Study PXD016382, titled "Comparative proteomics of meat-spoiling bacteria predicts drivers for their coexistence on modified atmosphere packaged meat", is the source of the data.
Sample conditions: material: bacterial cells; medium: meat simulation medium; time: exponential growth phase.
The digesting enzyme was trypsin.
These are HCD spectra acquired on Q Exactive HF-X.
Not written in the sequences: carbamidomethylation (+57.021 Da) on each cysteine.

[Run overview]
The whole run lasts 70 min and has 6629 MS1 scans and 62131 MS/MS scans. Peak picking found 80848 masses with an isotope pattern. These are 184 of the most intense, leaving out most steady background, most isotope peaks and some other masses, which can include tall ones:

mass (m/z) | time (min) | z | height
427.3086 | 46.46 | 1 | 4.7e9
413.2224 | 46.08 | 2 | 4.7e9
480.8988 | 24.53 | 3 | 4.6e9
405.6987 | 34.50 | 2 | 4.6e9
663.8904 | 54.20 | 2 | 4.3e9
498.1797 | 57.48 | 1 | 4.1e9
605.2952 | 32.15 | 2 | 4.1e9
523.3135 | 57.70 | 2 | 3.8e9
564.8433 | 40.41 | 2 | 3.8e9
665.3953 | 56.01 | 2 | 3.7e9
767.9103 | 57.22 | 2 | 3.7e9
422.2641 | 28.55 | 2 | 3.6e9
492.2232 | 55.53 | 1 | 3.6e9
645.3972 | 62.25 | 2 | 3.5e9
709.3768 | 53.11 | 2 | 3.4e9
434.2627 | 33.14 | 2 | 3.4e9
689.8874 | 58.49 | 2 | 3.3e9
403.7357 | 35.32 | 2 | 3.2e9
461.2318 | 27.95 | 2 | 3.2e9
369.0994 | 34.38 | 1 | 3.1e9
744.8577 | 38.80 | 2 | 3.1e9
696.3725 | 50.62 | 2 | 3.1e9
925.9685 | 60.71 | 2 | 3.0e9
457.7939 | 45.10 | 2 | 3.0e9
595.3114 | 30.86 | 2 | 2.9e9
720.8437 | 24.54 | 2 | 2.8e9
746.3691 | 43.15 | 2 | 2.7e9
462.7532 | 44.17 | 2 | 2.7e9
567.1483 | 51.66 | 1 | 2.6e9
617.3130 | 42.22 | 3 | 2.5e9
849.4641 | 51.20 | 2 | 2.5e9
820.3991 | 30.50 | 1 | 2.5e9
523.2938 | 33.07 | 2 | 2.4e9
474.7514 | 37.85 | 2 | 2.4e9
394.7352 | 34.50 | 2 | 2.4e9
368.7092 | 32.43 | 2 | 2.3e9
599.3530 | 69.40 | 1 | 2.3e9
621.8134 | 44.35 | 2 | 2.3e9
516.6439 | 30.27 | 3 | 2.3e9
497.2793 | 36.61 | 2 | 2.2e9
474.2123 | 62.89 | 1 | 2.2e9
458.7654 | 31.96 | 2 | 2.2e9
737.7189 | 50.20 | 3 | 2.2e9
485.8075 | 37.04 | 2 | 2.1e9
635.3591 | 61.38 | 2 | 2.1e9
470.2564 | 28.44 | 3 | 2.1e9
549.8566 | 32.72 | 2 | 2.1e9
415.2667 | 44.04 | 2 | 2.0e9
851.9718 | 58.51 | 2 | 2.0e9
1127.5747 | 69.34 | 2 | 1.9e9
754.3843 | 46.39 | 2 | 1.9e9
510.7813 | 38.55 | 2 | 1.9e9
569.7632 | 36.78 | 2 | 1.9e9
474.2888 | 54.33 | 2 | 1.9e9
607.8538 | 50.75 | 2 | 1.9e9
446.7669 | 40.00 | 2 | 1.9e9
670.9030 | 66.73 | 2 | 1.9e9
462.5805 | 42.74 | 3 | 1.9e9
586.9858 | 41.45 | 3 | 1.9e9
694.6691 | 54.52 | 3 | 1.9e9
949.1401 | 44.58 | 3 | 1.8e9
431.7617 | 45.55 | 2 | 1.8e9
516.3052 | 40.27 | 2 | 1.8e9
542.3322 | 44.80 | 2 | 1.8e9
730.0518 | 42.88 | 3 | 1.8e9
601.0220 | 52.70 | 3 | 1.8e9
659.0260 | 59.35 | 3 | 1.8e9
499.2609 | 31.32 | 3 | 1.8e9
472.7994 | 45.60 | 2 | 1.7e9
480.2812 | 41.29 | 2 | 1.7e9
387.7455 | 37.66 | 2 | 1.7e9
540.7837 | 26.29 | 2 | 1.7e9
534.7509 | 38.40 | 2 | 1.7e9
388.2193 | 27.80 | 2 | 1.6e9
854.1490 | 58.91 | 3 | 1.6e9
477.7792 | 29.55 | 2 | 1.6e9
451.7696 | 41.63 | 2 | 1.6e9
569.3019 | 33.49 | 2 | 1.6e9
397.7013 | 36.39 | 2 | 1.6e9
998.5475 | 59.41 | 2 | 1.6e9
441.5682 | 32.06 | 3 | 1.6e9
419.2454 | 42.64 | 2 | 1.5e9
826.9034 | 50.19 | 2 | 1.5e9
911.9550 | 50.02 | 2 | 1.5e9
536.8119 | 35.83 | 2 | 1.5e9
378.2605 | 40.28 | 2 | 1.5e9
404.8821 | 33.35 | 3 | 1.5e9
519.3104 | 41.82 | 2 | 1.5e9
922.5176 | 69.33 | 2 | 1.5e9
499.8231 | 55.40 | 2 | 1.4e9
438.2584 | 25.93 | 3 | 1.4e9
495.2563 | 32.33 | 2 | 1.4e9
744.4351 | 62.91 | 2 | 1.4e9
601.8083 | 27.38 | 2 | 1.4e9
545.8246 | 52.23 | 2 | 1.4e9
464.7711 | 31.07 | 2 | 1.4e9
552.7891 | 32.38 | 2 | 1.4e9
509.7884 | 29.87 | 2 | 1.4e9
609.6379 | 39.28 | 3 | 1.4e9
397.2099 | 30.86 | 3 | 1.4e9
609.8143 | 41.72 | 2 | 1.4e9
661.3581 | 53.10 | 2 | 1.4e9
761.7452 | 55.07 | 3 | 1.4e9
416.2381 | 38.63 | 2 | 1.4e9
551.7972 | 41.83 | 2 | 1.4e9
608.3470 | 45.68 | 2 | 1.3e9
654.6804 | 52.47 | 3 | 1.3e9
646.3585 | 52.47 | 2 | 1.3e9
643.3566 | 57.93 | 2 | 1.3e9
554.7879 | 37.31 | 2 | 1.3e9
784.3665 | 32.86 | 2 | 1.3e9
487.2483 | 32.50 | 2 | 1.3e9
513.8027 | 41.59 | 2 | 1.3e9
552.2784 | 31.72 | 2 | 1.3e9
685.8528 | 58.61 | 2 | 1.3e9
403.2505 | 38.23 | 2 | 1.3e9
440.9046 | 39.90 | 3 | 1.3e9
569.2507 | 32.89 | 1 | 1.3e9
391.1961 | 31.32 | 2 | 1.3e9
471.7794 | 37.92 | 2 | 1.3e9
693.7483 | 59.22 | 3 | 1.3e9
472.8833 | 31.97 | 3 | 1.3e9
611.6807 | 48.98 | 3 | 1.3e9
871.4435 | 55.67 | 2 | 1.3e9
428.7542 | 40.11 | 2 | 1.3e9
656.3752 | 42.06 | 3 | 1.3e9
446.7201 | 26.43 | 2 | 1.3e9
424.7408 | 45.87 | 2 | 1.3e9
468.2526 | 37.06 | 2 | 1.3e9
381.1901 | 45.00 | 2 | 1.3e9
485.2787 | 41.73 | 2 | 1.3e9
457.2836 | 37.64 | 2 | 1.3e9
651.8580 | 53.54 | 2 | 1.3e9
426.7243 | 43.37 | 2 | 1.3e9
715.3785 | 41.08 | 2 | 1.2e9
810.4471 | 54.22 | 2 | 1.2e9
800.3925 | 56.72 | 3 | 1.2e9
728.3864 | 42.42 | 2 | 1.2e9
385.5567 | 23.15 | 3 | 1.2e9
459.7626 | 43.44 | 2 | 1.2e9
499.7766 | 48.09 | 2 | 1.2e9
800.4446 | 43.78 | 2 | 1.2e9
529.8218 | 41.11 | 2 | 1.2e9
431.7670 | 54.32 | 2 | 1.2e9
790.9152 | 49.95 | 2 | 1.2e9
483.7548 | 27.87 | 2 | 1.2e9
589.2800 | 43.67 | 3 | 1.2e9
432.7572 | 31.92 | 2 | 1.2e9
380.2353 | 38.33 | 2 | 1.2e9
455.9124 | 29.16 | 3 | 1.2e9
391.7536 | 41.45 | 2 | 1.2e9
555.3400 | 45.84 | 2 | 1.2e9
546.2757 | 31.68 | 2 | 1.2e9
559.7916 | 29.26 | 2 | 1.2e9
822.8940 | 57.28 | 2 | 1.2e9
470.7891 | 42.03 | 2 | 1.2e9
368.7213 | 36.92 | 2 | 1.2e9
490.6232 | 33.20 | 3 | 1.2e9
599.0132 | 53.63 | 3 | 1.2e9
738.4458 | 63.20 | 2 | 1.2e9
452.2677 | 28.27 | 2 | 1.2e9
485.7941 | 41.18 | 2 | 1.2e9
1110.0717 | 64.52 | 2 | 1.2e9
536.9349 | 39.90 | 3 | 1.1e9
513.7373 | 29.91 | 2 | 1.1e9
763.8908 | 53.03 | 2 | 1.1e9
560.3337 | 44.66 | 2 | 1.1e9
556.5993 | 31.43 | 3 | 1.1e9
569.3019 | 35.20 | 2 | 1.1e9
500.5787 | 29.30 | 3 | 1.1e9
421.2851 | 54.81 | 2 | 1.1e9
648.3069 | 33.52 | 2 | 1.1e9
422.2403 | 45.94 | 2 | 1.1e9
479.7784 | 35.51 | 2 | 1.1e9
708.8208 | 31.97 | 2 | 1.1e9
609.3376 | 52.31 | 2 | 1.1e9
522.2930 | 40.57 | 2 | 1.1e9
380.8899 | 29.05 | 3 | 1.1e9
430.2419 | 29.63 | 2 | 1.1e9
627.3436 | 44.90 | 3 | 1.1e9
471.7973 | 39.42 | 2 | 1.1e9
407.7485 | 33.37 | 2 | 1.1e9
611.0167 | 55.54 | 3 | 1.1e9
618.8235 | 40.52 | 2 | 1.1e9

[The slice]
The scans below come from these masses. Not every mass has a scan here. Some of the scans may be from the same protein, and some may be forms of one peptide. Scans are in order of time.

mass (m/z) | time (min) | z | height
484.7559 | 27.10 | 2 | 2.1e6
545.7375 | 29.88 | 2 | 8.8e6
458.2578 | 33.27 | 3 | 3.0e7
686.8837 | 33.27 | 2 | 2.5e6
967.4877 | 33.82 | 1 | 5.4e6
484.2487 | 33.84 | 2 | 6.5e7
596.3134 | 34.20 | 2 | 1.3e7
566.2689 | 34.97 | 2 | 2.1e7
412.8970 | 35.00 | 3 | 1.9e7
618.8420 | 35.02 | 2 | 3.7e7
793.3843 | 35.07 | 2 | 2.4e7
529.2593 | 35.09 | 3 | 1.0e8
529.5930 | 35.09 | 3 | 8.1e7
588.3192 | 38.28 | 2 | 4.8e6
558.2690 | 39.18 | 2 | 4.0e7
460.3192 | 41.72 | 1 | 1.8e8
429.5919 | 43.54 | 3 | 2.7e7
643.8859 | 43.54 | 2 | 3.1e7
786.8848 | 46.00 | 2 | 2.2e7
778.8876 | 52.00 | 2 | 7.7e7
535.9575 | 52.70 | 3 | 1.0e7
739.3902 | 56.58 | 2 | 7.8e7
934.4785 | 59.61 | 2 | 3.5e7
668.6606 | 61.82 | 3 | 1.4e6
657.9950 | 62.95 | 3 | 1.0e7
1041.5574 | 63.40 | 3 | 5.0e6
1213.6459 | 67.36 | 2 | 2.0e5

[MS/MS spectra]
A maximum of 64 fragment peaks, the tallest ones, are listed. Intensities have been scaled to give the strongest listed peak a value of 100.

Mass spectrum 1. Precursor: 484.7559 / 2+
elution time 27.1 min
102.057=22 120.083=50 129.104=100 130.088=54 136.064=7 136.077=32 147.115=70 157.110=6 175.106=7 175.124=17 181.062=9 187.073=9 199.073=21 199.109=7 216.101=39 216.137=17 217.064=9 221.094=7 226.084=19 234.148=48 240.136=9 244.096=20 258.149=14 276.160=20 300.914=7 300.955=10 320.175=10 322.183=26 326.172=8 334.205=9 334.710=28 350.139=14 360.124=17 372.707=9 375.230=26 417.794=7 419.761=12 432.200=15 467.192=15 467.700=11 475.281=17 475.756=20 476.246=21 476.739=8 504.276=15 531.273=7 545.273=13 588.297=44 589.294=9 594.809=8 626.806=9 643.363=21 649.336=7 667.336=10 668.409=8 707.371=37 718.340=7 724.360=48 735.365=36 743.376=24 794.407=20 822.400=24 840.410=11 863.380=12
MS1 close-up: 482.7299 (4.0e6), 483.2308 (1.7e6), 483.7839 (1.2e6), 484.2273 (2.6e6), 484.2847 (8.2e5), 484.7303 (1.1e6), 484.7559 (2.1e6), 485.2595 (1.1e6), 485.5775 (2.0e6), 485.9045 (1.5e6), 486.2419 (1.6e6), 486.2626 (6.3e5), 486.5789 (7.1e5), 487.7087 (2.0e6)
Peaks accounted for: 147.12: y(1) +K | 234.15: y(2) +S | 649.34: y(6) | 320.18: b(2) +RY | 531.27: b(4) +PN | 588.30: b(5) +G | 735.37: b(6) +F | 822.40: b(7) +S | 129.10: y(1)-H2O | 130.09: y(1)-NH3 | 216.14: y(2)-H2O | 718.34: b(6)-NH3 | 707.37: a(6) | 794.41: a(7) | 475.76: parent-H2O++ | 476.25: parent-NH3++ | 120.08: imm F | 136.08: imm Y
Proposed peptide: RYPNGFSK - 99%
Protein: Nucleoside triphosphate pyrophosphohydrolase family protein (RAK27_05995, A0AAW9JRQ8)

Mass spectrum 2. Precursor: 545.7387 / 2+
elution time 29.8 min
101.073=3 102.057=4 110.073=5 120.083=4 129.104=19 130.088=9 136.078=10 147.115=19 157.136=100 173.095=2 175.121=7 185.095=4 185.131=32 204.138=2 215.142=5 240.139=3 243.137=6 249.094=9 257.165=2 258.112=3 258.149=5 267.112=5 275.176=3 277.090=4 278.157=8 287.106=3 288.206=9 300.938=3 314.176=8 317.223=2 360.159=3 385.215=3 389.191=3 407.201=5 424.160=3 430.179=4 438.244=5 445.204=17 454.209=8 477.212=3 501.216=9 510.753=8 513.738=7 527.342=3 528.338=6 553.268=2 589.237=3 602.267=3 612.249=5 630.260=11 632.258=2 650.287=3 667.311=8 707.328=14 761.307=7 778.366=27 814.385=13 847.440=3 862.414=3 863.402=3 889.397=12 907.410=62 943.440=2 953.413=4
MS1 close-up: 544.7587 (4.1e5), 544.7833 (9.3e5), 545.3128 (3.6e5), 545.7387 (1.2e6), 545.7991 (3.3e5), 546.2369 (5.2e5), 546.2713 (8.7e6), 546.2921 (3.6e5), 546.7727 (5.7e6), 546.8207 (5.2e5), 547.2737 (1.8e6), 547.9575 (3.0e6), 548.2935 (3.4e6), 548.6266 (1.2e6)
Peaks accounted for: 147.12: y(1) +K | 275.18: y(2) +Q | 438.24: y(3) +Y | 553.27: y(4) +D | 667.31: y(5) +N | 814.39: y(6) +F | 277.09: b(2) +M[+15.9949]E | 424.16: b(3) +F | 129.10: y(1)-H2O | 130.09: y(1)-NH3 | 257.17: y(2)-H2O | 258.15: y(2)-NH3 | 650.29: y(5)-NH3 | 360.16: b(3)-CH4SO | 589.24: b(5)-CH4SO | 249.09: a(2) | 513.74: parent-CH4SO++ | 101.07: imm Q | 102.06: imm E | 120.08: imm F | 136.08: imm Y
Proposed peptide: M[+15.9949]EFNDYQK - 99%
Protein: Nucleoside triphosphate pyrophosphohydrolase family protein (RAK27_05995, A0AAW9JRQ8)
Looks chimeric with: AIEAYHEMK/2 at m/z 546.27, with 185.13: b(2) | 278.16: y(2) | 314.18: b(3) | 385.22: b(4) | 407.20: y(3) | 707.33: y(5) | 778.37: y(6) | 907.41: y(7)

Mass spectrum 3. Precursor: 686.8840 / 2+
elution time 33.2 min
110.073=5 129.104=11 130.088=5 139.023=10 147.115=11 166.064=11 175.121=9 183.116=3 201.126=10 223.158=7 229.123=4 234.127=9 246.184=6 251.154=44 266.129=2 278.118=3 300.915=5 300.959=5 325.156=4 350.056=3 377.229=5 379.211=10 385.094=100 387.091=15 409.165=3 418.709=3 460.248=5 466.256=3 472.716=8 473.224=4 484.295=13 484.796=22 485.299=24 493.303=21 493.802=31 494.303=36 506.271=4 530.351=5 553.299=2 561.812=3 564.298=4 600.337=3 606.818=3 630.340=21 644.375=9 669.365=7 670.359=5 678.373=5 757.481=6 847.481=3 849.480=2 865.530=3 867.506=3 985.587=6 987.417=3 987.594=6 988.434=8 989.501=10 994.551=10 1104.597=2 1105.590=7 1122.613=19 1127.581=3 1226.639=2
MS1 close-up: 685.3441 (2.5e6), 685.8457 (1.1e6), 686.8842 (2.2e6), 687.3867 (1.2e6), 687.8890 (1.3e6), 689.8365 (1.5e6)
Peaks accounted for: 147.12: y(1) +K | 246.18: y(2) +V | 377.23: y(3) +M | 506.27: y(4) +E | 847.48: y(7) +NKV | 994.55: y(8) +F | 1122.61: y(9) +Q | 561.81: y(9)++ | 630.34: y(10)++ +H | 251.15: b(2) +LH | 379.21: b(3) +Q | 1127.58: b(9) | 564.30: b(9)++ | 129.10: y(1)-H2O | 130.09: y(1)-NH3 | 1104.60: y(9)-H2O | 1105.59: y(9)-NH3 | 553.30: y(9)-NH3++ | 849.48: b(7)-H2O | 223.16: a(2) | 678.37: parent-NH3++ | 110.07: imm H
Proposed peptide: LHQFNKVEMVK - 99%
Protein: Serine--tRNA ligase (serS, A0AAW9K892)

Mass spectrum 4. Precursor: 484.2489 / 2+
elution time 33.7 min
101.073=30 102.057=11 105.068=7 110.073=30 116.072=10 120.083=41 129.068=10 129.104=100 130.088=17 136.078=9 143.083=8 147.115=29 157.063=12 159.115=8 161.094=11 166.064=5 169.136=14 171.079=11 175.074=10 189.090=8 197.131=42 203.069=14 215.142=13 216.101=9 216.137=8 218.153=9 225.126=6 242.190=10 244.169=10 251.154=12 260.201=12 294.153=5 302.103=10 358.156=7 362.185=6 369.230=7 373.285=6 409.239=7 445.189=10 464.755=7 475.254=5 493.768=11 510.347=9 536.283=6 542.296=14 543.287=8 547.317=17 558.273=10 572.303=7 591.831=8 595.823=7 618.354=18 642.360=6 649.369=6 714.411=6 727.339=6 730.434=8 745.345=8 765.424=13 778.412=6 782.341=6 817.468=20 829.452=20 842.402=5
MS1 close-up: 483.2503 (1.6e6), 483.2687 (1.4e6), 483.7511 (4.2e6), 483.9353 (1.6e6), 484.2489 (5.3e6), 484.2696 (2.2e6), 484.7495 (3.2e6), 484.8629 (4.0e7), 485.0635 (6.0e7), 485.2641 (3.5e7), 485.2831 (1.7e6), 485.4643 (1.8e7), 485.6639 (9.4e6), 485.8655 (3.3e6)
Peaks accounted for: 147.12: y(1) +K | 218.15: y(2) +A | 547.32: y(5) +TVE | 618.35: y(6) +A | 765.42: y(7) +F | 203.07: b(2) +SD | 129.10: y(1)-H2O | 130.09: y(1)-NH3 | 175.07: a(2) | 102.06: imm E | 120.08: imm F
Proposed peptide: SDFATVEAK - 99%
Protein: Serine--tRNA ligase (serS, A0AAW9K892)

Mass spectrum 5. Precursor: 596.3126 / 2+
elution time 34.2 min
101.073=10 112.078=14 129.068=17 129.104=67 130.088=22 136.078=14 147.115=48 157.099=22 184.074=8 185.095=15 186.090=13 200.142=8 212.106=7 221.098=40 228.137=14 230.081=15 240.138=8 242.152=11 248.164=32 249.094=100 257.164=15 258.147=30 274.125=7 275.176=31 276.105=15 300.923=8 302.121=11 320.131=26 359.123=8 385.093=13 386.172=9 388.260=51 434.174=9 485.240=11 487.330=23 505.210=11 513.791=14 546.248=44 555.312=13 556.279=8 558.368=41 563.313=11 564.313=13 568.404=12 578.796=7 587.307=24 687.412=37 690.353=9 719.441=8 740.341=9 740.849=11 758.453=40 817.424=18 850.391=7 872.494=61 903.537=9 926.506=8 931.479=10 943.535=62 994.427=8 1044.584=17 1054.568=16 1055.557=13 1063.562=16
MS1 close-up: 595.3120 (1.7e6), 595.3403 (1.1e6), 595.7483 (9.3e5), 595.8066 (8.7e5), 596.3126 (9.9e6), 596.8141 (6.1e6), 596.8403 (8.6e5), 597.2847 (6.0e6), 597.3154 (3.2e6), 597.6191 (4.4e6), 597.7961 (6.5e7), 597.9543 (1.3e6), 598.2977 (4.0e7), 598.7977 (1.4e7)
Peaks accounted for: 147.12: y(1) +K | 275.18: y(2) +Q | 388.26: y(3) +L | 487.33: y(4) +V | 558.37: y(5) +A | 687.41: y(6) +E | 758.45: y(7) +A | 872.49: y(8) +N | 943.54: y(9) +A | 1044.58: y(10) +T | 249.09: b(2) +M[+15.9949]T | 320.13: b(3) +A | 434.17: b(4) +N | 505.21: b(5) +A | 129.10: y(1)-H2O | 130.09: y(1)-NH3 | 257.16: y(2)-H2O | 258.15: y(2)-NH3 | 926.51: y(9)-NH3 | 513.79: y(10)-H2O++ | 185.10: b(2)-CH4SO | 302.12: b(3)-H2O | 221.10: a(2) | 564.31: parent-CH4SO++ | 587.31: parent-H2O++ | 186.09: internal-AN | 242.15: internal-LQ | 386.17: internal-ANAE | 101.07: imm Q
Proposed peptide: M[+15.9949]TANAEAVLQK - 99%
Protein: Serine--tRNA ligase (serS, A0AAW9K892)

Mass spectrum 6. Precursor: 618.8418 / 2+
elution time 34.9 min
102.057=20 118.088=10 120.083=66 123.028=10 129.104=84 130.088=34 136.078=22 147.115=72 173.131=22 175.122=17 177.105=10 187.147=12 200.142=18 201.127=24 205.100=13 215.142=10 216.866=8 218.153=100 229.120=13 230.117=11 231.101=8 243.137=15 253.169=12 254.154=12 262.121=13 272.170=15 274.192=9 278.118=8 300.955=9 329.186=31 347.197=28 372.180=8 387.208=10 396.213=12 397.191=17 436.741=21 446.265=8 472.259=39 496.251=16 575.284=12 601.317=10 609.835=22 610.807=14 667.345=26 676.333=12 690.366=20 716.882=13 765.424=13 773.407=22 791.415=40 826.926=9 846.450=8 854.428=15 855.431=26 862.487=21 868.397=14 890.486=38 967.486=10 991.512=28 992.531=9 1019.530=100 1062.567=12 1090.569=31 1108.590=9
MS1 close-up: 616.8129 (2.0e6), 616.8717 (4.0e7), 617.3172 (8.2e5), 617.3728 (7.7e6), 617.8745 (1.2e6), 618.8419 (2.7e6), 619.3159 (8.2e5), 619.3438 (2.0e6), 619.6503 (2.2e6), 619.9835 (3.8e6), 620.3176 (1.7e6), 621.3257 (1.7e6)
Against scan 4, this peptide measures about 269.19 Da heavier. Shared peaks include scan 4's y(1), y(2) and y(7). Moved by the same mass: scan 4's b(2) to 472.26 (b(4) here).
Peaks accounted for: 147.12: y(1) +K | 218.15: y(2) +A | 347.20: y(3) +E | 446.27: y(4) +V | 765.42: y(7) +FAT | 967.49: y(9) +SD | 472.26: b(4) | 690.37: b(6) +FA | 791.42: b(7) +T | 396.21: b(7)++ | 890.49: b(8) +V | 1019.53: b(9) +E | 1090.57: b(10) +A | 129.10: y(1)-H2O | 130.09: y(1)-NH3 | 200.14: y(2)-H2O | 201.13: y(2)-NH3 | 329.19: y(3)-H2O | 253.17: b(2)-NH3 | 601.32: b(5)-H2O | 773.41: b(7)-H2O | 387.21: b(7)-H2O++ | 436.74: b(8)-H2O++ | 862.49: a(8) | 1062.57: a(10) | 609.84: parent-H2O++ | 229.12: internal-VE | 102.06: imm E | 120.08: imm F
Proposed peptide: LRSDFATVEAK - 99%
Protein: Serine--tRNA ligase (serS, A0AAW9K892)

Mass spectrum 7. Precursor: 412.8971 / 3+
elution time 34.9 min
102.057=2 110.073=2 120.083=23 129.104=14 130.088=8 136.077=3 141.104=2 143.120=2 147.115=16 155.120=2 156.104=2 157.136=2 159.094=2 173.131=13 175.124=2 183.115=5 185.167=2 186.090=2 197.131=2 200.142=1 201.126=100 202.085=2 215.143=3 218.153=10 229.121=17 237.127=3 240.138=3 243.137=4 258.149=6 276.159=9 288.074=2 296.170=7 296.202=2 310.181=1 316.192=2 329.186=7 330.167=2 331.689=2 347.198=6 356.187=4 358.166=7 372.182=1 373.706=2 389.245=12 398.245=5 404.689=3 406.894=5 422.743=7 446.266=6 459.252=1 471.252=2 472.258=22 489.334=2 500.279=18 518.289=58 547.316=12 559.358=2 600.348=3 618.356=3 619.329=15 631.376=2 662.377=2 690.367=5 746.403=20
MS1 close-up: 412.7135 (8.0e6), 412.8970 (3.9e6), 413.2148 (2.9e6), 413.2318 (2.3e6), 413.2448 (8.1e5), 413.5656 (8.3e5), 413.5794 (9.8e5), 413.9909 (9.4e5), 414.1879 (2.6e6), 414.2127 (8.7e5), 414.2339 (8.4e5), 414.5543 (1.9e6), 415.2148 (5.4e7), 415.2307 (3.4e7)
Same neutral mass as scan 6, in a different charge state and at about the same time. Shared peaks include that scan's b(4), b(6), y(1), y(2), y(3) and y(4).
Peaks accounted for: 147.12: y(1) +K | 218.15: y(2) +A | 347.20: y(3) +E | 446.27: y(4) +V | 547.32: y(5) +T | 618.36: y(6) +A | 472.26: b(4) | 619.33: b(5) +F | 690.37: b(6) +A | 129.10: y(1)-H2O | 130.09: y(1)-NH3 | 200.14: y(2)-H2O | 201.13: y(2)-NH3 | 329.19: y(3)-H2O | 330.17: y(3)-NH3 | 600.35: y(6)-H2O | 406.89: parent-H2O+++ | 229.12: internal-VE | 102.06: imm E | 120.08: imm F
Proposed peptide: LRSDFATVEAK - 99%
Protein: Serine--tRNA ligase (serS, A0AAW9K892)

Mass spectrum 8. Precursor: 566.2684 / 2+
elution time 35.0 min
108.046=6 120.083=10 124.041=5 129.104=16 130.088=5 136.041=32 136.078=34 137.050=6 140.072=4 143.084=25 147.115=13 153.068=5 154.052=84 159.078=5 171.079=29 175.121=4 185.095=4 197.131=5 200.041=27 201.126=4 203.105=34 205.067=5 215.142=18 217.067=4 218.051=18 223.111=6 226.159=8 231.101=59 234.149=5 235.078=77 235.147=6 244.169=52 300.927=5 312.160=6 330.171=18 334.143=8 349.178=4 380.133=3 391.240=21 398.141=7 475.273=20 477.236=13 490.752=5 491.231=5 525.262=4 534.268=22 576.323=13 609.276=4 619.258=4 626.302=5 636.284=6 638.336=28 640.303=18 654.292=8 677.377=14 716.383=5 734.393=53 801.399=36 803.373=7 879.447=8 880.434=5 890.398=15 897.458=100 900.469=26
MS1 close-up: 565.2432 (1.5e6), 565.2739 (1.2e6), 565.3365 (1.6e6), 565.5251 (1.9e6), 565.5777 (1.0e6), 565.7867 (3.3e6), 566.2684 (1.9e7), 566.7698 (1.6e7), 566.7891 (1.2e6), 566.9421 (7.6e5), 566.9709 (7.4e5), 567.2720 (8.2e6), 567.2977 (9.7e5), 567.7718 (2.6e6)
Peaks accounted for: 147.12: y(1) +K | 244.17: y(2) +P | 391.24: y(3) +F | 576.32: y(5) +GQ | 677.38: y(6) +T | 734.39: y(7) +G | 897.46: y(8) +Y | 235.08: b(2) +SM[+15.9949] | 398.14: b(3) +Y | 129.10: y(1)-H2O | 130.09: y(1)-NH3 | 226.16: y(2)-H2O | 716.38: y(7)-H2O | 879.45: y(8)-H2O | 880.43: y(8)-NH3 | 171.08: b(2)-CH4SO | 217.07: b(2)-H2O | 334.14: b(3)-CH4SO | 380.13: b(3)-H2O | 534.27: parent-CH4SO++ | 120.08: imm F | 136.08: imm Y
Proposed peptide: SM[+15.9949]YGTGQFPK - 99%
Protein: Serine--tRNA ligase (serS, A0AAW9K892)
Looks chimeric with: TEVYYGGVSR/2 at m/z 565.79, with 175.12: y(1) | 231.10: b(2) | 330.17: b(3) | 475.27: y(5) | 638.34: y(6) | 801.40: y(7) | 900.47: y(8)

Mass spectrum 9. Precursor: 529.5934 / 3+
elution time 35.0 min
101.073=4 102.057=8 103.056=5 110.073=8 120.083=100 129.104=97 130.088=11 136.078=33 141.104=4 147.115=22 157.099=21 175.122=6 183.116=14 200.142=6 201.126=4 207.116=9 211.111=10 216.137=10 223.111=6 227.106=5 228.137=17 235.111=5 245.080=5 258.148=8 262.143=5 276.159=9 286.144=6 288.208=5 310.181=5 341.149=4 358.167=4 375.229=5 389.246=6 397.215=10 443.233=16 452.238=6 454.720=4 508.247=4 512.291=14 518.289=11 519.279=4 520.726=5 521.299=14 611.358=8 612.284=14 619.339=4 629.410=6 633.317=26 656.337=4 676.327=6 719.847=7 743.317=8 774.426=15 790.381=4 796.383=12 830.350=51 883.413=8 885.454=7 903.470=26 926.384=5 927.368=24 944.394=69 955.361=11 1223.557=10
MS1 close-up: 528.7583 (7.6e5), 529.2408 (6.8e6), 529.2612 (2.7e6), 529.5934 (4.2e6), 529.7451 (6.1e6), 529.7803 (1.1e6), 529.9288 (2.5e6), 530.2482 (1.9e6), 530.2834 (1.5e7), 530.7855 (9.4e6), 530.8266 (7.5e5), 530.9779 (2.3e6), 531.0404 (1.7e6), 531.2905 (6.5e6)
Peaks accounted for: 147.12: y(1) +K | 276.16: y(2) +E | 389.25: y(3) +L | 518.29: y(4) +E | 633.32: y(5) +D | 796.38: y(6) +Y | 883.41: y(7) +S | 1223.56: y(10) +PEN | 612.28: y(10)++ | 676.33: y(11)++ +K | 719.85: y(12)++ +S | 235.11: b(2) +FS | 790.38: b(7) | 129.10: y(1)-H2O | 130.09: y(1)-NH3 | 258.15: y(2)-H2O | 443.23: b(4)-NH3 | 207.12: a(2) | 341.15: internal-PEN | 358.17: internal-DEL | 102.06: imm E | 120.08: imm F | 136.08: imm Y
Proposed peptide: FSKPENSYDELEK picked at isotope +1 - 99%
Protein: Serine--tRNA ligase (serS, A0AAW9K892)

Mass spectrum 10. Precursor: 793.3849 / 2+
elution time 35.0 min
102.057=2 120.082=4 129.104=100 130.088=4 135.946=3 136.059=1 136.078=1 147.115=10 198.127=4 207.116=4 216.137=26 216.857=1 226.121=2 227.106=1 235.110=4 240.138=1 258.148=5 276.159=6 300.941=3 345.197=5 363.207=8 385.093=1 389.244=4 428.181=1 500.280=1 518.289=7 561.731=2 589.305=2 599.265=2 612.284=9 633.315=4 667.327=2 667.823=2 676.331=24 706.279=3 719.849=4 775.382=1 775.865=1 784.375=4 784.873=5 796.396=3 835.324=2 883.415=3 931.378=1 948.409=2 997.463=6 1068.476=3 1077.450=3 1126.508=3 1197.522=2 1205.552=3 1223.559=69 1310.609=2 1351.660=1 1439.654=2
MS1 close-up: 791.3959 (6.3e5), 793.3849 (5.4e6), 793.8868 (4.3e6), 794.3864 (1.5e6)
Peaks accounted for: 147.12: y(1) +K | 276.16: y(2) +E | 389.24: y(3) +L | 518.29: y(4) +E | 633.32: y(5) +D | 883.42: y(7) +SY | 997.46: y(8) +N | 1126.51: y(9) +E | 1223.56: y(10) +P | 612.28: y(10)++ | 1351.66: y(11) +K | 676.33: y(11)++ | 719.85: y(12)++ +S | 235.11: b(2) +FS | 363.21: b(3) +K | 589.31: b(5) +PE | 1068.48: b(9) | 1197.52: b(10) +E | 599.27: b(10)++ | 1310.61: b(11) +L | 1439.65: b(12) +E | 129.10: y(1)-H2O | 130.09: y(1)-NH3 | 258.15: y(2)-H2O | 500.28: y(4)-H2O | 1205.55: y(10)-H2O | 667.33: y(11)-H2O++ | 667.82: y(11)-NH3++ | 345.20: b(3)-H2O | 207.12: a(2) | 784.38: parent-H2O++ | 784.87: parent-NH3++ | 198.13: internal-SK-H2O | 216.14: internal-SK | 227.11: internal-PE | 428.18: internal-PENS | 706.28: internal-PENSYD | 102.06: imm E | 120.08: imm F | 136.08: imm Y
Proposed peptide: FSKPENSYDELEK - 99%
Protein: Serine--tRNA ligase (serS, A0AAW9K892)

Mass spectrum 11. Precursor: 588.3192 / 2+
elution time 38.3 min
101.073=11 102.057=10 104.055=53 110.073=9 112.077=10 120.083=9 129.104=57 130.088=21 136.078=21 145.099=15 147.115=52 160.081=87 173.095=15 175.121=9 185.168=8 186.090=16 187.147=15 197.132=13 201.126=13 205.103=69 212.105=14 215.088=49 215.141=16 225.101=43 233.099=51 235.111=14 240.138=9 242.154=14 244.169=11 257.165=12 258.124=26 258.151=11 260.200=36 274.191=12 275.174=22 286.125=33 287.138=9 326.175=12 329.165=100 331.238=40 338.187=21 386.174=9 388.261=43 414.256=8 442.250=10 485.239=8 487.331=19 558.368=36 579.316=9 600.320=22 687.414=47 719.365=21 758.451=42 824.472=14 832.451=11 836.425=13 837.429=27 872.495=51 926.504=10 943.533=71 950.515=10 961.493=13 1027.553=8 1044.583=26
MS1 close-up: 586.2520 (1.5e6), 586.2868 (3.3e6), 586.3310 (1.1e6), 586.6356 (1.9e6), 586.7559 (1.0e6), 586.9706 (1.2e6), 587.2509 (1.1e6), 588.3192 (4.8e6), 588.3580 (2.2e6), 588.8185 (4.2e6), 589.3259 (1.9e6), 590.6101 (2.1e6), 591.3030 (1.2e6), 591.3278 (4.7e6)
Against scan 5, the neutral mass is about 15.99 Da lighter. The peaks in common include scan 5's y(3), y(4), y(5), y(6), y(7), y(8), y(9) and y(10).
Peaks accounted for: 147.12: y(1) +K | 275.17: y(2) +Q | 388.26: y(3) +L | 487.33: y(4) +V | 558.37: y(5) +A | 687.41: y(6) +E | 758.45: y(7) +A | 872.50: y(8) +N | 943.53: y(9) +A | 1044.58: y(10) +T | 233.10: b(2) +MT | 129.10: y(1)-H2O | 130.09: y(1)-NH3 | 257.17: y(2)-H2O | 258.15: y(2)-NH3 | 926.50: y(9)-NH3 | 1027.55: y(10)-NH3 | 215.09: b(2)-H2O | 286.13: b(3)-H2O | 205.10: a(2) | 579.32: parent-H2O++ | 145.10: internal-TA-CO | 173.10: internal-TA | 186.09: internal-AN | 242.15: internal-LQ | 287.14: internal-TAN | 386.17: internal-ANAE | 101.07: imm Q | 102.06: imm E | 104.06: imm M
Proposed peptide: MTANAEAVLQK - 99%
Protein: Serine--tRNA ligase (serS, A0AAW9K892)

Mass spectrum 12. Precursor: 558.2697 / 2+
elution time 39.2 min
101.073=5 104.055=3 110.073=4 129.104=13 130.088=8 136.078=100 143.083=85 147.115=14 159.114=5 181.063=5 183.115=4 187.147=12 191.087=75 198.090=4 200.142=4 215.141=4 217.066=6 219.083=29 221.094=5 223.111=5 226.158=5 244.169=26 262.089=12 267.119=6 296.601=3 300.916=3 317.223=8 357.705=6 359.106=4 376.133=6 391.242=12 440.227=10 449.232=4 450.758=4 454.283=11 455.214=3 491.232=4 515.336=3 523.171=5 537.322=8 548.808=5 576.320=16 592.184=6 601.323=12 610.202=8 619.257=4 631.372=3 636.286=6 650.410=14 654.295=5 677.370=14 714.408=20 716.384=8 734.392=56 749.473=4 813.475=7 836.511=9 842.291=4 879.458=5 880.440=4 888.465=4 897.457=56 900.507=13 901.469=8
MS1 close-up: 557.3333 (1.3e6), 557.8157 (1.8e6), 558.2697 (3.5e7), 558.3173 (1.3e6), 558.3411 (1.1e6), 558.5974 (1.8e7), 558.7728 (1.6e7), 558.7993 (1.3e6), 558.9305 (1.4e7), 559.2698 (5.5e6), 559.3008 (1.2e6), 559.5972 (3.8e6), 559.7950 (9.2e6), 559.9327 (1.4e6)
Relative to scan 8, this peptide measures about 16.00 Da lighter. The peaks in common include scan 8's y(1), y(2), y(3), y(5), y(6), y(7) and y(8). Moved by the same mass: scan 8's b(2) to 219.08.
Peaks accounted for: 147.12: y(1) +K | 244.17: y(2) +P | 391.24: y(3) +F | 576.32: y(5) +GQ | 677.37: y(6) +T | 734.39: y(7) +G | 897.46: y(8) +Y | 449.23: y(8)++ | 219.08: b(2) +SM | 129.10: y(1)-H2O | 130.09: y(1)-NH3 | 226.16: y(2)-H2O | 716.38: y(7)-H2O | 440.23: y(8)-H2O++ | 191.09: a(2) | 221.09: internal-YG | 101.07: imm Q | 104.06: imm M | 136.08: imm Y
Proposed peptide: SMYGTGQFPK - 99%
Protein: Serine--tRNA ligase (serS, A0AAW9K892)

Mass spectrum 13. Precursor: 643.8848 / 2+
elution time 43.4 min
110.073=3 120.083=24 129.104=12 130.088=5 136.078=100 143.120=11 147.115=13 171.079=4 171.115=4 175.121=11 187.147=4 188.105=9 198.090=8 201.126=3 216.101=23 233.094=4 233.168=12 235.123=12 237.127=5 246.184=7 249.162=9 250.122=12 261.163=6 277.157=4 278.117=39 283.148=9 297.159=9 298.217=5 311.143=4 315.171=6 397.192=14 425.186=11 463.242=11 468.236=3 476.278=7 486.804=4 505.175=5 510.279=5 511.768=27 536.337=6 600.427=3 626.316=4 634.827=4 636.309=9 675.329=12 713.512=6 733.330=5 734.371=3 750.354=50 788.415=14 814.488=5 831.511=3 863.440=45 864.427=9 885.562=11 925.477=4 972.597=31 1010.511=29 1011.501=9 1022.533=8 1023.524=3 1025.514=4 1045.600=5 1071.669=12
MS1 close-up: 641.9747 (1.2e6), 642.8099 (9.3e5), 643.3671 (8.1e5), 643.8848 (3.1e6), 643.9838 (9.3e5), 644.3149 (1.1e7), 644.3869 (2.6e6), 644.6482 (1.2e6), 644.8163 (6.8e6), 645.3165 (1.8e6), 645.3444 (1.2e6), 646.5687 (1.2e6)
Peaks accounted for: 175.12: y(1) +R | 600.43: y(5) | 713.51: y(6) +I | 885.56: y(8) +GD | 972.60: y(9) +S | 486.80: y(9)++ | 1071.67: y(10) +V | 536.34: y(10)++ | 216.10: b(2) +NT | 315.17: b(3) +V | 198.09: b(2)-H2O | 297.16: b(3)-H2O | 188.11: a(2)
Proposed peptide: NTVSGDIALLKR - 99%
Protein: Serine--tRNA ligase (serS, A0AAW9K892)

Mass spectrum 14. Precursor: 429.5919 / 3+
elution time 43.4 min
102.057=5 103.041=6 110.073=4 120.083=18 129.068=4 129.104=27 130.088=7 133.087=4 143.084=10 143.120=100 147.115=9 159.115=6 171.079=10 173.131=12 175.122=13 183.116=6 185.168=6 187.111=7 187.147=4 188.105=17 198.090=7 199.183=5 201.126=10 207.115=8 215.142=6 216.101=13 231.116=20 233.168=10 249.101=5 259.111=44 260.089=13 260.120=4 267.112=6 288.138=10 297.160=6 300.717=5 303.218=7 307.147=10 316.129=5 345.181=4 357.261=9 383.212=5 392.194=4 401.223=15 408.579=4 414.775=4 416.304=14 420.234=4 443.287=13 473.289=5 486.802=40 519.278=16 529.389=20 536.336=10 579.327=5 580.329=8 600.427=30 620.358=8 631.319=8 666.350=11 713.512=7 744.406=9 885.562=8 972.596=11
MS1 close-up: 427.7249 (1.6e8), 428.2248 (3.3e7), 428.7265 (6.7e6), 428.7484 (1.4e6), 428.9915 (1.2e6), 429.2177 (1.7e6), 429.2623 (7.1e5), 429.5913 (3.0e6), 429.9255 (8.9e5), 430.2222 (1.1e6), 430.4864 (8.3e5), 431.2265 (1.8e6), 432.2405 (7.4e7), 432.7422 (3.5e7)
Same neutral mass as scan 13, at another charge and at about the same time. Shared peaks include that scan's b(2), y(1), y(5), y(6), y(8), y(9), y(9)++ and y(10)++.
Peaks accounted for: 175.12: y(1) +R | 303.22: y(2) +K | 416.30: y(3) +L | 529.39: y(4) +L | 600.43: y(5) +A | 300.72: y(5)++ | 713.51: y(6) +I | 357.26: y(6)++ | 414.78: y(7)++ +D | 885.56: y(8) +G | 443.29: y(8)++ | 972.60: y(9) +S | 486.80: y(9)++ | 536.34: y(10)++ +V | 216.10: b(2) +NT | 198.09: b(2)-H2O | 297.16: b(3)-H2O | 188.11: a(2) | 260.09: internal-SGD | 345.18: internal-TVSG
Proposed peptide: NTVSGDIALLKR - 99%
Protein: Serine--tRNA ligase (serS, A0AAW9K892)

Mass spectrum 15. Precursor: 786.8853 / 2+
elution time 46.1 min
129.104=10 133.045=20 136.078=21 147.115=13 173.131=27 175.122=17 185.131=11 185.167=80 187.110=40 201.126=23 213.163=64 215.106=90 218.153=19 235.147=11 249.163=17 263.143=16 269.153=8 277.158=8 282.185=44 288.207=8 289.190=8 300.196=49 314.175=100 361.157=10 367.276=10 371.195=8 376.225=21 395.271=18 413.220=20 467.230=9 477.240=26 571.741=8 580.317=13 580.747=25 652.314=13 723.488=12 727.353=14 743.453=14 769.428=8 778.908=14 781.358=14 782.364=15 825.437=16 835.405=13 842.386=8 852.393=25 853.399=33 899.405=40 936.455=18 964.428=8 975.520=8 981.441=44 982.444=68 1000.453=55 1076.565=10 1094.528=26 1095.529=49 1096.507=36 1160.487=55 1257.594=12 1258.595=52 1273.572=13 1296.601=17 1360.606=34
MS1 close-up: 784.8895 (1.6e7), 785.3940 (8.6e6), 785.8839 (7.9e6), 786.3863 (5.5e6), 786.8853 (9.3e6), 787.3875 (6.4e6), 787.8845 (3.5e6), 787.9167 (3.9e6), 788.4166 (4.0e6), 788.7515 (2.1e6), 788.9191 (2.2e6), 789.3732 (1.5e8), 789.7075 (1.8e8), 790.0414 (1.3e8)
Peaks accounted for: 147.12: y(1) +K | 218.15: y(2) +A | 289.19: y(3) +A | 376.23: y(4) +S | 580.32: y(6) +GF | 727.35: y(7) +M[+15.9949] | 842.39: y(8) +D | 899.41: y(9) +G | 1000.45: y(10) +T | 1160.49: y(11) +C | 580.75: y(11)++ | 1273.57: y(12) +L | 1360.61: y(13) +S | 213.16: b(2) +VL | 300.20: b(3) +S | 129.10: y(1)-H2O | 201.13: y(2)-NH3 | 835.41: y(9)-CH4SO | 936.46: y(10)-CH4SO | 982.44: y(10)-H2O | 571.74: y(11)-H2O++ | 1296.60: y(13)-CH4SO | 282.19: b(3)-H2O | 395.27: b(4)-H2O | 185.17: a(2) | 361.16: internal-SLC | 133.05: imm C(cam)
Proposed peptide: VLSLCTGDM[+15.9949]GFSAAK - 99%
Protein: Serine--tRNA ligase (serS, A0AAW9K892)
Looks chimeric with: DVVYIEAENAYER/2 at m/z 785.89, with 175.12: y(1) | 215.11: b(2) | 314.18: b(3) | 467.23: y(3) | 477.24: b(4) | 652.31: y(5) | 781.36: y(6) | 852.39: y(7) | 981.44: y(8) | 1094.53: y(9) | 1257.59: y(10)

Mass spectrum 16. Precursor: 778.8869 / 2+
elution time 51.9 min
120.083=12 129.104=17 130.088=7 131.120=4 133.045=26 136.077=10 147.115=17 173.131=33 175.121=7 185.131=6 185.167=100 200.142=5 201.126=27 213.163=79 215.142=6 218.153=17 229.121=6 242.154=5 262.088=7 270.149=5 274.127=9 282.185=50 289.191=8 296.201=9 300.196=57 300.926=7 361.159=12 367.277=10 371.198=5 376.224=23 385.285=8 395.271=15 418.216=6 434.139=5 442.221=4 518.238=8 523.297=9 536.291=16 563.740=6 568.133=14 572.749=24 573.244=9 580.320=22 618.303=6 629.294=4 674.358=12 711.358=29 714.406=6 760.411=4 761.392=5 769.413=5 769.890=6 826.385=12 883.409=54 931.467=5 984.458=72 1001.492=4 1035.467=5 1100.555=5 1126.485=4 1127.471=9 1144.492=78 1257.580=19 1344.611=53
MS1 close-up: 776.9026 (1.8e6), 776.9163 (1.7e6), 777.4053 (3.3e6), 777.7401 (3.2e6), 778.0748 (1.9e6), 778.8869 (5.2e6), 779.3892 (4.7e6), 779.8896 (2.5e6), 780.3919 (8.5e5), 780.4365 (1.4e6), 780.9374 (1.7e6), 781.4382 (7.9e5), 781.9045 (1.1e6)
Against scan 15, the neutral mass is about 16.00 Da lighter. Shared peaks include scan 15's b(2), b(3), y(1), y(2), y(3), y(4) and y(6). Moved by the same mass: scan 15's y(7) to 711.36, y(8) to 826.39, y(9) to 883.41, y(10) to 984.46, y(11) to 1144.49.
Peaks accounted for: 147.12: y(1) +K | 218.15: y(2) +A | 289.19: y(3) +A | 376.22: y(4) +S | 523.30: y(5) +F | 580.32: y(6) +G | 711.36: y(7) +M | 826.39: y(8) +D | 883.41: y(9) +G | 984.46: y(10) +T | 1144.49: y(11) +C | 572.75: y(11)++ | 1257.58: y(12) +L | 629.29: y(12)++ | 1344.61: y(13) +S | 213.16: b(2) +VL | 300.20: b(3) +S | 674.36: b(6) +LCT | 129.10: y(1)-H2O | 130.09: y(1)-NH3 | 200.14: y(2)-H2O | 201.13: y(2)-NH3 | 1126.49: y(11)-H2O | 1127.47: y(11)-NH3 | 563.74: y(11)-H2O++ | 282.19: b(3)-H2O | 395.27: b(4)-H2O | 185.17: a(2) | 262.09: internal-CT | 274.13: internal-LC | 361.16: internal-SLC | 434.14: internal-CTGD | 120.08: imm F | 133.05: imm C(cam)
Proposed peptide: VLSLCTGDMGFSAAK - 99%
Protein: Serine--tRNA ligase (serS, A0AAW9K892)

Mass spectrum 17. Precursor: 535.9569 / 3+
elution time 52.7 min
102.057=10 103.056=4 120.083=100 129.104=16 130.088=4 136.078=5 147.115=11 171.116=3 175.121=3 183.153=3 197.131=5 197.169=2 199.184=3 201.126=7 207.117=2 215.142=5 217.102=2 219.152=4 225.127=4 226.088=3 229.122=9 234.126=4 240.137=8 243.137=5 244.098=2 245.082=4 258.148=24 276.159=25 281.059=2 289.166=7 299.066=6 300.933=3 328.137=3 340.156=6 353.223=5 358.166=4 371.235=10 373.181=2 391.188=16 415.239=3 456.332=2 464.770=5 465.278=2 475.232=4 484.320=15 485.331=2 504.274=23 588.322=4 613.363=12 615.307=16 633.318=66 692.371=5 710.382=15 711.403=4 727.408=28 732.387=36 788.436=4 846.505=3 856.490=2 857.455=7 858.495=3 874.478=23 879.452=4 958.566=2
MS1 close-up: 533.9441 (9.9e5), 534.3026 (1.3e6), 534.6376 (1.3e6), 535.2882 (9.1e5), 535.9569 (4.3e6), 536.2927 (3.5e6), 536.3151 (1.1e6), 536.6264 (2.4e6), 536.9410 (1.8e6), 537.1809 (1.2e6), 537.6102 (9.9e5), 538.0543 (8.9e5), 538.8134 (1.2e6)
Peaks accounted for: 147.12: y(1) +K | 276.16: y(2) +E | 391.19: y(3) +D | 504.27: y(4) +L | 633.32: y(5) +E | 732.39: y(6) +V | 879.45: y(7) +F | 258.15: b(2) +KE | 371.24: b(3) +L | 484.32: b(4) +L | 613.36: b(5) +E | 727.41: b(6) +N | 874.48: b(7) +F | 129.10: y(1)-H2O | 130.09: y(1)-NH3 | 373.18: y(3)-H2O | 615.31: y(5)-H2O | 240.14: b(2)-H2O | 353.22: b(3)-H2O | 710.38: b(6)-NH3 | 857.46: b(7)-NH3 | 201.13: internal-VE-CO | 215.14: internal-EL-CO | 225.13: internal-EL-H2O | 226.09: internal-EN-H2O | 229.12: internal-VE | 243.14: internal-EL | 244.10: internal-EN | 245.08: internal-DE | 340.16: internal-ELD-H2O | 358.17: internal-ELD | 102.06: imm E | 120.08: imm F
Proposed peptide: KELLENFVELDEK - 99%
Protein: Serine--tRNA ligase (serS, A0AAW9K892)

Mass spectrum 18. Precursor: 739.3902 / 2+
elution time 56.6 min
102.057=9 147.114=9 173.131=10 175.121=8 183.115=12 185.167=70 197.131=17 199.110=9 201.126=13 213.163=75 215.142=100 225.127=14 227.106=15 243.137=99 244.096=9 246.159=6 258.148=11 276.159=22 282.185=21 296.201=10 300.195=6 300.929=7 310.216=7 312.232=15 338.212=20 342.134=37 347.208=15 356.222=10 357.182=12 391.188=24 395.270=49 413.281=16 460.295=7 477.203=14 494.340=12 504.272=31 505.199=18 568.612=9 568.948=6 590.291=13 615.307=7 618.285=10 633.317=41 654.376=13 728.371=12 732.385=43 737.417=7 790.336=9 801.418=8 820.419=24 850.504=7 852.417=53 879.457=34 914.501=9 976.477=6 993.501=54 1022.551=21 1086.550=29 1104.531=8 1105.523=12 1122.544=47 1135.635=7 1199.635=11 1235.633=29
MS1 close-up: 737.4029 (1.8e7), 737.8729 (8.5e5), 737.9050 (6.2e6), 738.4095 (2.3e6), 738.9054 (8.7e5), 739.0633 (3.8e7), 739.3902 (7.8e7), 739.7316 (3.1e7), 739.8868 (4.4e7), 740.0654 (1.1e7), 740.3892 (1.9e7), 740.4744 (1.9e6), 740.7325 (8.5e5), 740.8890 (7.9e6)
Against scan 17, the neutral mass is about 128.08 Da lighter. The peaks in common include that scan's y(1), y(2), y(3), y(4), y(5), y(6) and y(7).
Peaks accounted for: 147.11: y(1) +K | 276.16: y(2) +E | 391.19: y(3) +D | 504.27: y(4) +L | 633.32: y(5) +E | 732.39: y(6) +V | 879.46: y(7) +F | 993.50: y(8) +N | 1122.54: y(9) +E | 1235.63: y(10) +L | 243.14: b(2) +EL | 356.22: b(3) +L | 258.15: y(2)-H2O | 615.31: y(5)-H2O | 976.48: y(8)-NH3 | 1104.53: y(9)-H2O | 1105.52: y(9)-NH3 | 225.13: b(2)-H2O | 338.21: b(3)-H2O | 728.37: b(6)-H2O | 102.06: a(1) | 215.14: a(2) | 244.10: internal-EN | 357.18: internal-LEN
Proposed peptide: ELLENFVELDEK - 90%
Protein: Serine--tRNA ligase (serS, A0AAW9K892)

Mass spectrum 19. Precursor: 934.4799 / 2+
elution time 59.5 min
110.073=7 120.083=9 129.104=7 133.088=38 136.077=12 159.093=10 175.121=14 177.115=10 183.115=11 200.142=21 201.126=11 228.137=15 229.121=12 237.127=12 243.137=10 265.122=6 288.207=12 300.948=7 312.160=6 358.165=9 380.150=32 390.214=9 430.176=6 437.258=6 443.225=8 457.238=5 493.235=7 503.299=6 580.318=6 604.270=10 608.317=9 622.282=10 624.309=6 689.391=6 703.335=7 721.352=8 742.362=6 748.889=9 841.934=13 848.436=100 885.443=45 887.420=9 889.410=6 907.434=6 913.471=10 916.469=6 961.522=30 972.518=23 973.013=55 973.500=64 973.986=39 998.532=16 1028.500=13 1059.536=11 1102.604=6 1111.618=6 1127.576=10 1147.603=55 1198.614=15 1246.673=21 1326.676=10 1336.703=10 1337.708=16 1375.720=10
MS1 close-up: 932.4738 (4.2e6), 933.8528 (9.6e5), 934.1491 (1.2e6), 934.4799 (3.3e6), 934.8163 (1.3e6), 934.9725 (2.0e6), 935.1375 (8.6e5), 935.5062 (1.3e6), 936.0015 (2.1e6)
Peaks accounted for: 175.12: y(1) +R | 437.26: y(3) +VY | 848.44: y(7) | 961.52: y(8) +I | 1147.60: y(9) +W | 1246.67: y(10) +V | 1375.72: y(11) +E | 265.12: b(2) +TY | 380.15: b(3) +D | 493.24: b(4) +L | 622.28: b(5) +E | 721.35: b(6) +V | 907.43: b(7) +W | 604.27: b(5)-H2O | 703.34: b(6)-H2O | 237.13: a(2) | 358.17: internal-DLE | 457.24: internal-DLEV | 136.08: imm Y | 159.09: imm W
Proposed peptide: TYDLEVWIPAQDVYR - 95%
Protein: Serine--tRNA ligase (serS, A0AAW9K892)

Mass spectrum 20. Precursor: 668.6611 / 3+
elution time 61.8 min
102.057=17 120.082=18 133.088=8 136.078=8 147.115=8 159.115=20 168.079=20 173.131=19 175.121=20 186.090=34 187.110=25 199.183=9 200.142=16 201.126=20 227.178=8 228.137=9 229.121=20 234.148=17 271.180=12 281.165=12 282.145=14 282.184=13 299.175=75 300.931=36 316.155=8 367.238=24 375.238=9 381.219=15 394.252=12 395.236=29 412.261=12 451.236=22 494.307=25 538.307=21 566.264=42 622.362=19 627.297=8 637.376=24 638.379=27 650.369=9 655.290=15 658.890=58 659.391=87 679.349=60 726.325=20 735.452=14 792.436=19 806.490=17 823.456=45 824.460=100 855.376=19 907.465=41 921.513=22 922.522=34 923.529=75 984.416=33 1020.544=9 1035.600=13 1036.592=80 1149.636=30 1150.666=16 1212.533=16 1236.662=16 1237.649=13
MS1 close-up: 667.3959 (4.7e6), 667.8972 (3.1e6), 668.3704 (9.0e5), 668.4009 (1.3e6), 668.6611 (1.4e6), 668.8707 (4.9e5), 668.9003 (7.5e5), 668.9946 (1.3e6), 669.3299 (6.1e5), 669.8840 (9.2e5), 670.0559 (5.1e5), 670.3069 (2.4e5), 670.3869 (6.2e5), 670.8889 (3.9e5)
Peaks accounted for: 175.12: y(1) +R | 451.24: y(3) +FE | 566.26: y(4) +D | 679.35: y(5) +L | 792.44: y(6) +I | 907.47: y(7) +D | 1020.54: y(8) +L | 655.29: b(5) | 726.33: b(6) +A | 855.38: b(7) +E | 984.42: b(8) +E | 1212.53: b(10) +LD | 627.30: a(5) | 102.06: imm E | 120.08: imm F
Proposed peptide: AHW[+31.9898]DIAEELDILDFER - 85%
Protein: Serine--tRNA ligase (serS, A0AAW9K892)

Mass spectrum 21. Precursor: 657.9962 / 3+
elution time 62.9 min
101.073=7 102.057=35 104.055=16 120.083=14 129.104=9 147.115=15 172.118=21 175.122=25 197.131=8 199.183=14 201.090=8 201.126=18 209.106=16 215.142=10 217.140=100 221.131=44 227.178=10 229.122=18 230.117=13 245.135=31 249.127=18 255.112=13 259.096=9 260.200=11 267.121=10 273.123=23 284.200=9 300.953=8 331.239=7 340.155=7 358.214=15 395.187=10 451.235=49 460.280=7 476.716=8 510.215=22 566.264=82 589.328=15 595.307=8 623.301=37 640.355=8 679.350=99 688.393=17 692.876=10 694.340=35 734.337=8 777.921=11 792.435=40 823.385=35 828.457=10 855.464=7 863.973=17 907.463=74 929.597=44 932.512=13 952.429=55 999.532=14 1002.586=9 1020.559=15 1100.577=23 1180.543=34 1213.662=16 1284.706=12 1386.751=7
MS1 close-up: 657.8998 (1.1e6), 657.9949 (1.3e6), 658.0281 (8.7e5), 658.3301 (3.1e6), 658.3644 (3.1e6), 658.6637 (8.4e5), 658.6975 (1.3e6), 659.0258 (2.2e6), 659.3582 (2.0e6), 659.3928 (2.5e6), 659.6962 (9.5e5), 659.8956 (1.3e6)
Against scan 20, this peptide measures about 31.99 Da lighter. The peaks in common include that scan's y(1), y(3), y(4), y(5), y(6) and y(7). Moved by the same mass: that scan's b(5) to 623.30, b(6) to 694.34, b(7) to 823.39, b(8) to 952.43, b(10) to 1180.54.
Peaks accounted for: 175.12: y(1) +R | 451.24: y(3) +FE | 566.26: y(4) +D | 679.35: y(5) +L | 792.44: y(6) +I | 907.46: y(7) +D | 209.11: b(2) +AH | 395.19: b(3) +W | 510.22: b(4) +D | 623.30: b(5) +I | 694.34: b(6) +A | 823.39: b(7) +E | 952.43: b(8) +E | 476.72: b(8)++ | 1180.54: b(10) +LD | 595.31: a(5) | 199.18: internal-IL-CO | 201.09: internal-AE | 201.13: internal-DI-CO | 227.18: internal-IL | 229.12: internal-DI | 259.10: internal-EE | 102.06: imm E | 120.08: imm F
Proposed peptide: AHWDIAEELDILDFER - 99%
Protein: Serine--tRNA ligase (serS, A0AAW9K892)

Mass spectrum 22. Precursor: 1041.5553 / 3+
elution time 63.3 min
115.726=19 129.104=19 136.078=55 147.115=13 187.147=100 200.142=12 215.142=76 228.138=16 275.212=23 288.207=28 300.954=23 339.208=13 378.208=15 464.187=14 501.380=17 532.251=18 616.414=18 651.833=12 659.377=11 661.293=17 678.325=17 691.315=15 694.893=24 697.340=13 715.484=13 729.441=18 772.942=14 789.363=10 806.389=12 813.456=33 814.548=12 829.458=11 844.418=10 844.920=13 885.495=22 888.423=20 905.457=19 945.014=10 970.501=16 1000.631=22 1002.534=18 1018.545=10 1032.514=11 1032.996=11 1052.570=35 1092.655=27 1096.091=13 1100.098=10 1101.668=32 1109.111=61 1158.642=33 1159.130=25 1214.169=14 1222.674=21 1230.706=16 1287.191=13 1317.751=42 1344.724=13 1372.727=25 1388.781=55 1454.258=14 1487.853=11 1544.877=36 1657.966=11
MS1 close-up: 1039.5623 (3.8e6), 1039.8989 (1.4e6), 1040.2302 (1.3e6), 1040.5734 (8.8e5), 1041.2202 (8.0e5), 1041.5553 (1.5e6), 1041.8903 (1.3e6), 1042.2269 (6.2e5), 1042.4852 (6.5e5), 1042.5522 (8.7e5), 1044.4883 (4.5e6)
Peaks accounted for: 147.12: y(1) +K | 275.21: y(2) +K | 501.38: y(4) +LI | 616.41: y(5) +D | 715.48: y(6) +V | 814.55: y(7) +V | 1000.63: y(9) +GE | 1101.67: y(10) +T | 1230.71: y(11) +E | 1317.75: y(12) +S | 659.38: y(12)++ | 1388.78: y(13) +A | 694.89: y(13)++ | 1487.85: y(14) +V | 1544.88: y(15) +G | 772.94: y(15)++ | 1657.97: y(16) +L | 945.01: y(18)++ +CA | 1052.57: y(20)++ +TN | 1109.11: y(21)++ +L | 1158.64: y(22)++ +V | 1222.67: y(23)++ +Q | 1287.19: y(24)++ +E | 1372.73: y(26)++ +GN | 1454.26: y(27)++ +Y | 215.14: b(2) +TL | 378.21: b(3) +Y | 678.33: b(6) +GNE | 806.39: b(7) +Q | 905.46: b(8) +V | 1018.55: b(9) +L | 129.10: y(1)-H2O | 1100.10: y(21)-H2O++ | 1214.17: y(23)-NH3++ | 532.25: b(5)-NH3 | 661.29: b(6)-NH3 | 789.36: b(7)-NH3 | 888.42: b(8)-NH3 | 187.15: a(2) | 200.14: internal-QV-CO | 228.14: internal-QV | 464.19: internal-YGNE | 136.08: imm Y
Proposed peptide: TLYGNEQVLTNCALGVASETGEVVDLIKK picked at isotope +1 - 99%
Protein: Nucleoside triphosphate pyrophosphohydrolase family protein (RAK27_05995, A0AAW9JRQ8)

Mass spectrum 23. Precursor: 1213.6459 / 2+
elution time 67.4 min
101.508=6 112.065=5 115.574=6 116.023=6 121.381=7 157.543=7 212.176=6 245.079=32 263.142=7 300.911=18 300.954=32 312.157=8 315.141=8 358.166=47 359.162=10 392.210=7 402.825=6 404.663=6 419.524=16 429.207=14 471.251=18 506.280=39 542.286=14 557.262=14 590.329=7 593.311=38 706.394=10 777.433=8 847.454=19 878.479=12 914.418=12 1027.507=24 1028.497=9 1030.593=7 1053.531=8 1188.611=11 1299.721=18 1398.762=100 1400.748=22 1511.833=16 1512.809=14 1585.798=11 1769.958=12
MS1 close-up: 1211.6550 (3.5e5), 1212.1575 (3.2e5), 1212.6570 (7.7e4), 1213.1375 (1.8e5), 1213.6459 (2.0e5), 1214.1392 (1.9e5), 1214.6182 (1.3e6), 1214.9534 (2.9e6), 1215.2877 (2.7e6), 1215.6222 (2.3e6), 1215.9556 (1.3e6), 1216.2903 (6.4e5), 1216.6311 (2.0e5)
Peaks accounted for: 506.28: y(4) | 593.31: y(5) +S | 706.39: y(6) +L | 777.43: y(7) +A | 878.48: y(8) +T | 1188.61: y(10) +YF | 1398.76: y(12) +PI | 1511.83: y(13) +L | 245.08: b(2) +DE | 358.17: b(3) +I | 471.25: b(4) +L | 542.29: b(5) +A | 914.42: b(8) +DEQ | 1027.51: b(9) +L
Proposed peptide: DEILADEQLPIYFTALSPSFR picked at isotope +1 - 90%
Protein: Serine--tRNA ligase (serS, A0AAW9K892)

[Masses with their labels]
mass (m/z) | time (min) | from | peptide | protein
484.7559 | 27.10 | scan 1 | RYPNGFSK | Nucleoside triphosphate pyrophosphohydrolase family protein (A0AAW9JRQ8)
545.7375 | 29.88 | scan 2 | M[+15.9949]EFNDYQK | Nucleoside triphosphate pyrophosphohydrolase family protein (A0AAW9JRQ8)
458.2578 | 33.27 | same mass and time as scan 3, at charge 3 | LHQFNKVEMVK | serS
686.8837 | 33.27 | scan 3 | LHQFNKVEMVK | serS
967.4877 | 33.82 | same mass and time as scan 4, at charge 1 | SDFATVEAK | serS
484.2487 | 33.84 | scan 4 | SDFATVEAK | serS
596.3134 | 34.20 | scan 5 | M[+15.9949]TANAEAVLQK | serS
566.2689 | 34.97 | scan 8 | SM[+15.9949]YGTGQFPK | serS
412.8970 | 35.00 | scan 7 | LRSDFATVEAK | serS
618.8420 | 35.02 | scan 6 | LRSDFATVEAK | serS
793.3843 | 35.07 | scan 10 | FSKPENSYDELEK | serS
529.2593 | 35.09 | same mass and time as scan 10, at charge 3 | FSKPENSYDELEK | serS
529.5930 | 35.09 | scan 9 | FSKPENSYDELEK picked at isotope +1 | serS
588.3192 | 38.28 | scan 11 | MTANAEAVLQK | serS
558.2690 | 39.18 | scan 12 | SMYGTGQFPK | serS
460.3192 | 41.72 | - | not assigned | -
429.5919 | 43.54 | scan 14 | NTVSGDIALLKR | serS
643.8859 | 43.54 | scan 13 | NTVSGDIALLKR | serS
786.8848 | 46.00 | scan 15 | VLSLCTGDM[+15.9949]GFSAAK | serS
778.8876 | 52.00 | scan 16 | VLSLCTGDMGFSAAK | serS
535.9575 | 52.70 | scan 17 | KELLENFVELDEK | serS
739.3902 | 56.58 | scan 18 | ELLENFVELDEK | serS
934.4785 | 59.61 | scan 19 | TYDLEVWIPAQDVYR | serS
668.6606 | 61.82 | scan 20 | AHW[+31.9898]DIAEELDILDFER | serS
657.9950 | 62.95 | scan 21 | AHWDIAEELDILDFER | serS
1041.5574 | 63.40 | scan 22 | TLYGNEQVLTNCALGVASETGEVVDLIKK picked at isotope +1 | Nucleoside triphosphate pyrophosphohydrolase family protein (A0AAW9JRQ8)
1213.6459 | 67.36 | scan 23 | DEILADEQLPIYFTALSPSFR picked at isotope +1 | serS

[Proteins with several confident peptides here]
- Scans 1, 2 and 22: 3 peptides of Nucleoside triphosphate pyrophosphohydrolase family protein (RAK27_05995, A0AAW9JRQ8). These scans cover residues 1-8, 13-41 and 90-97 of its 106 residues.
- Scans 3, 4, 5, 6, 7, 8, 9, 10, 11, 12, 13, 14, 15, 16, 17, 18, 19, 20, 21 and 23: 13 peptides of Serine--tRNA ligase (serS, A0AAW9K892). These scans cover residues 7-17, 25-37, 53-64, 139-154, 204-213, 242-262, 278-312 and 319-348 of its 427 residues.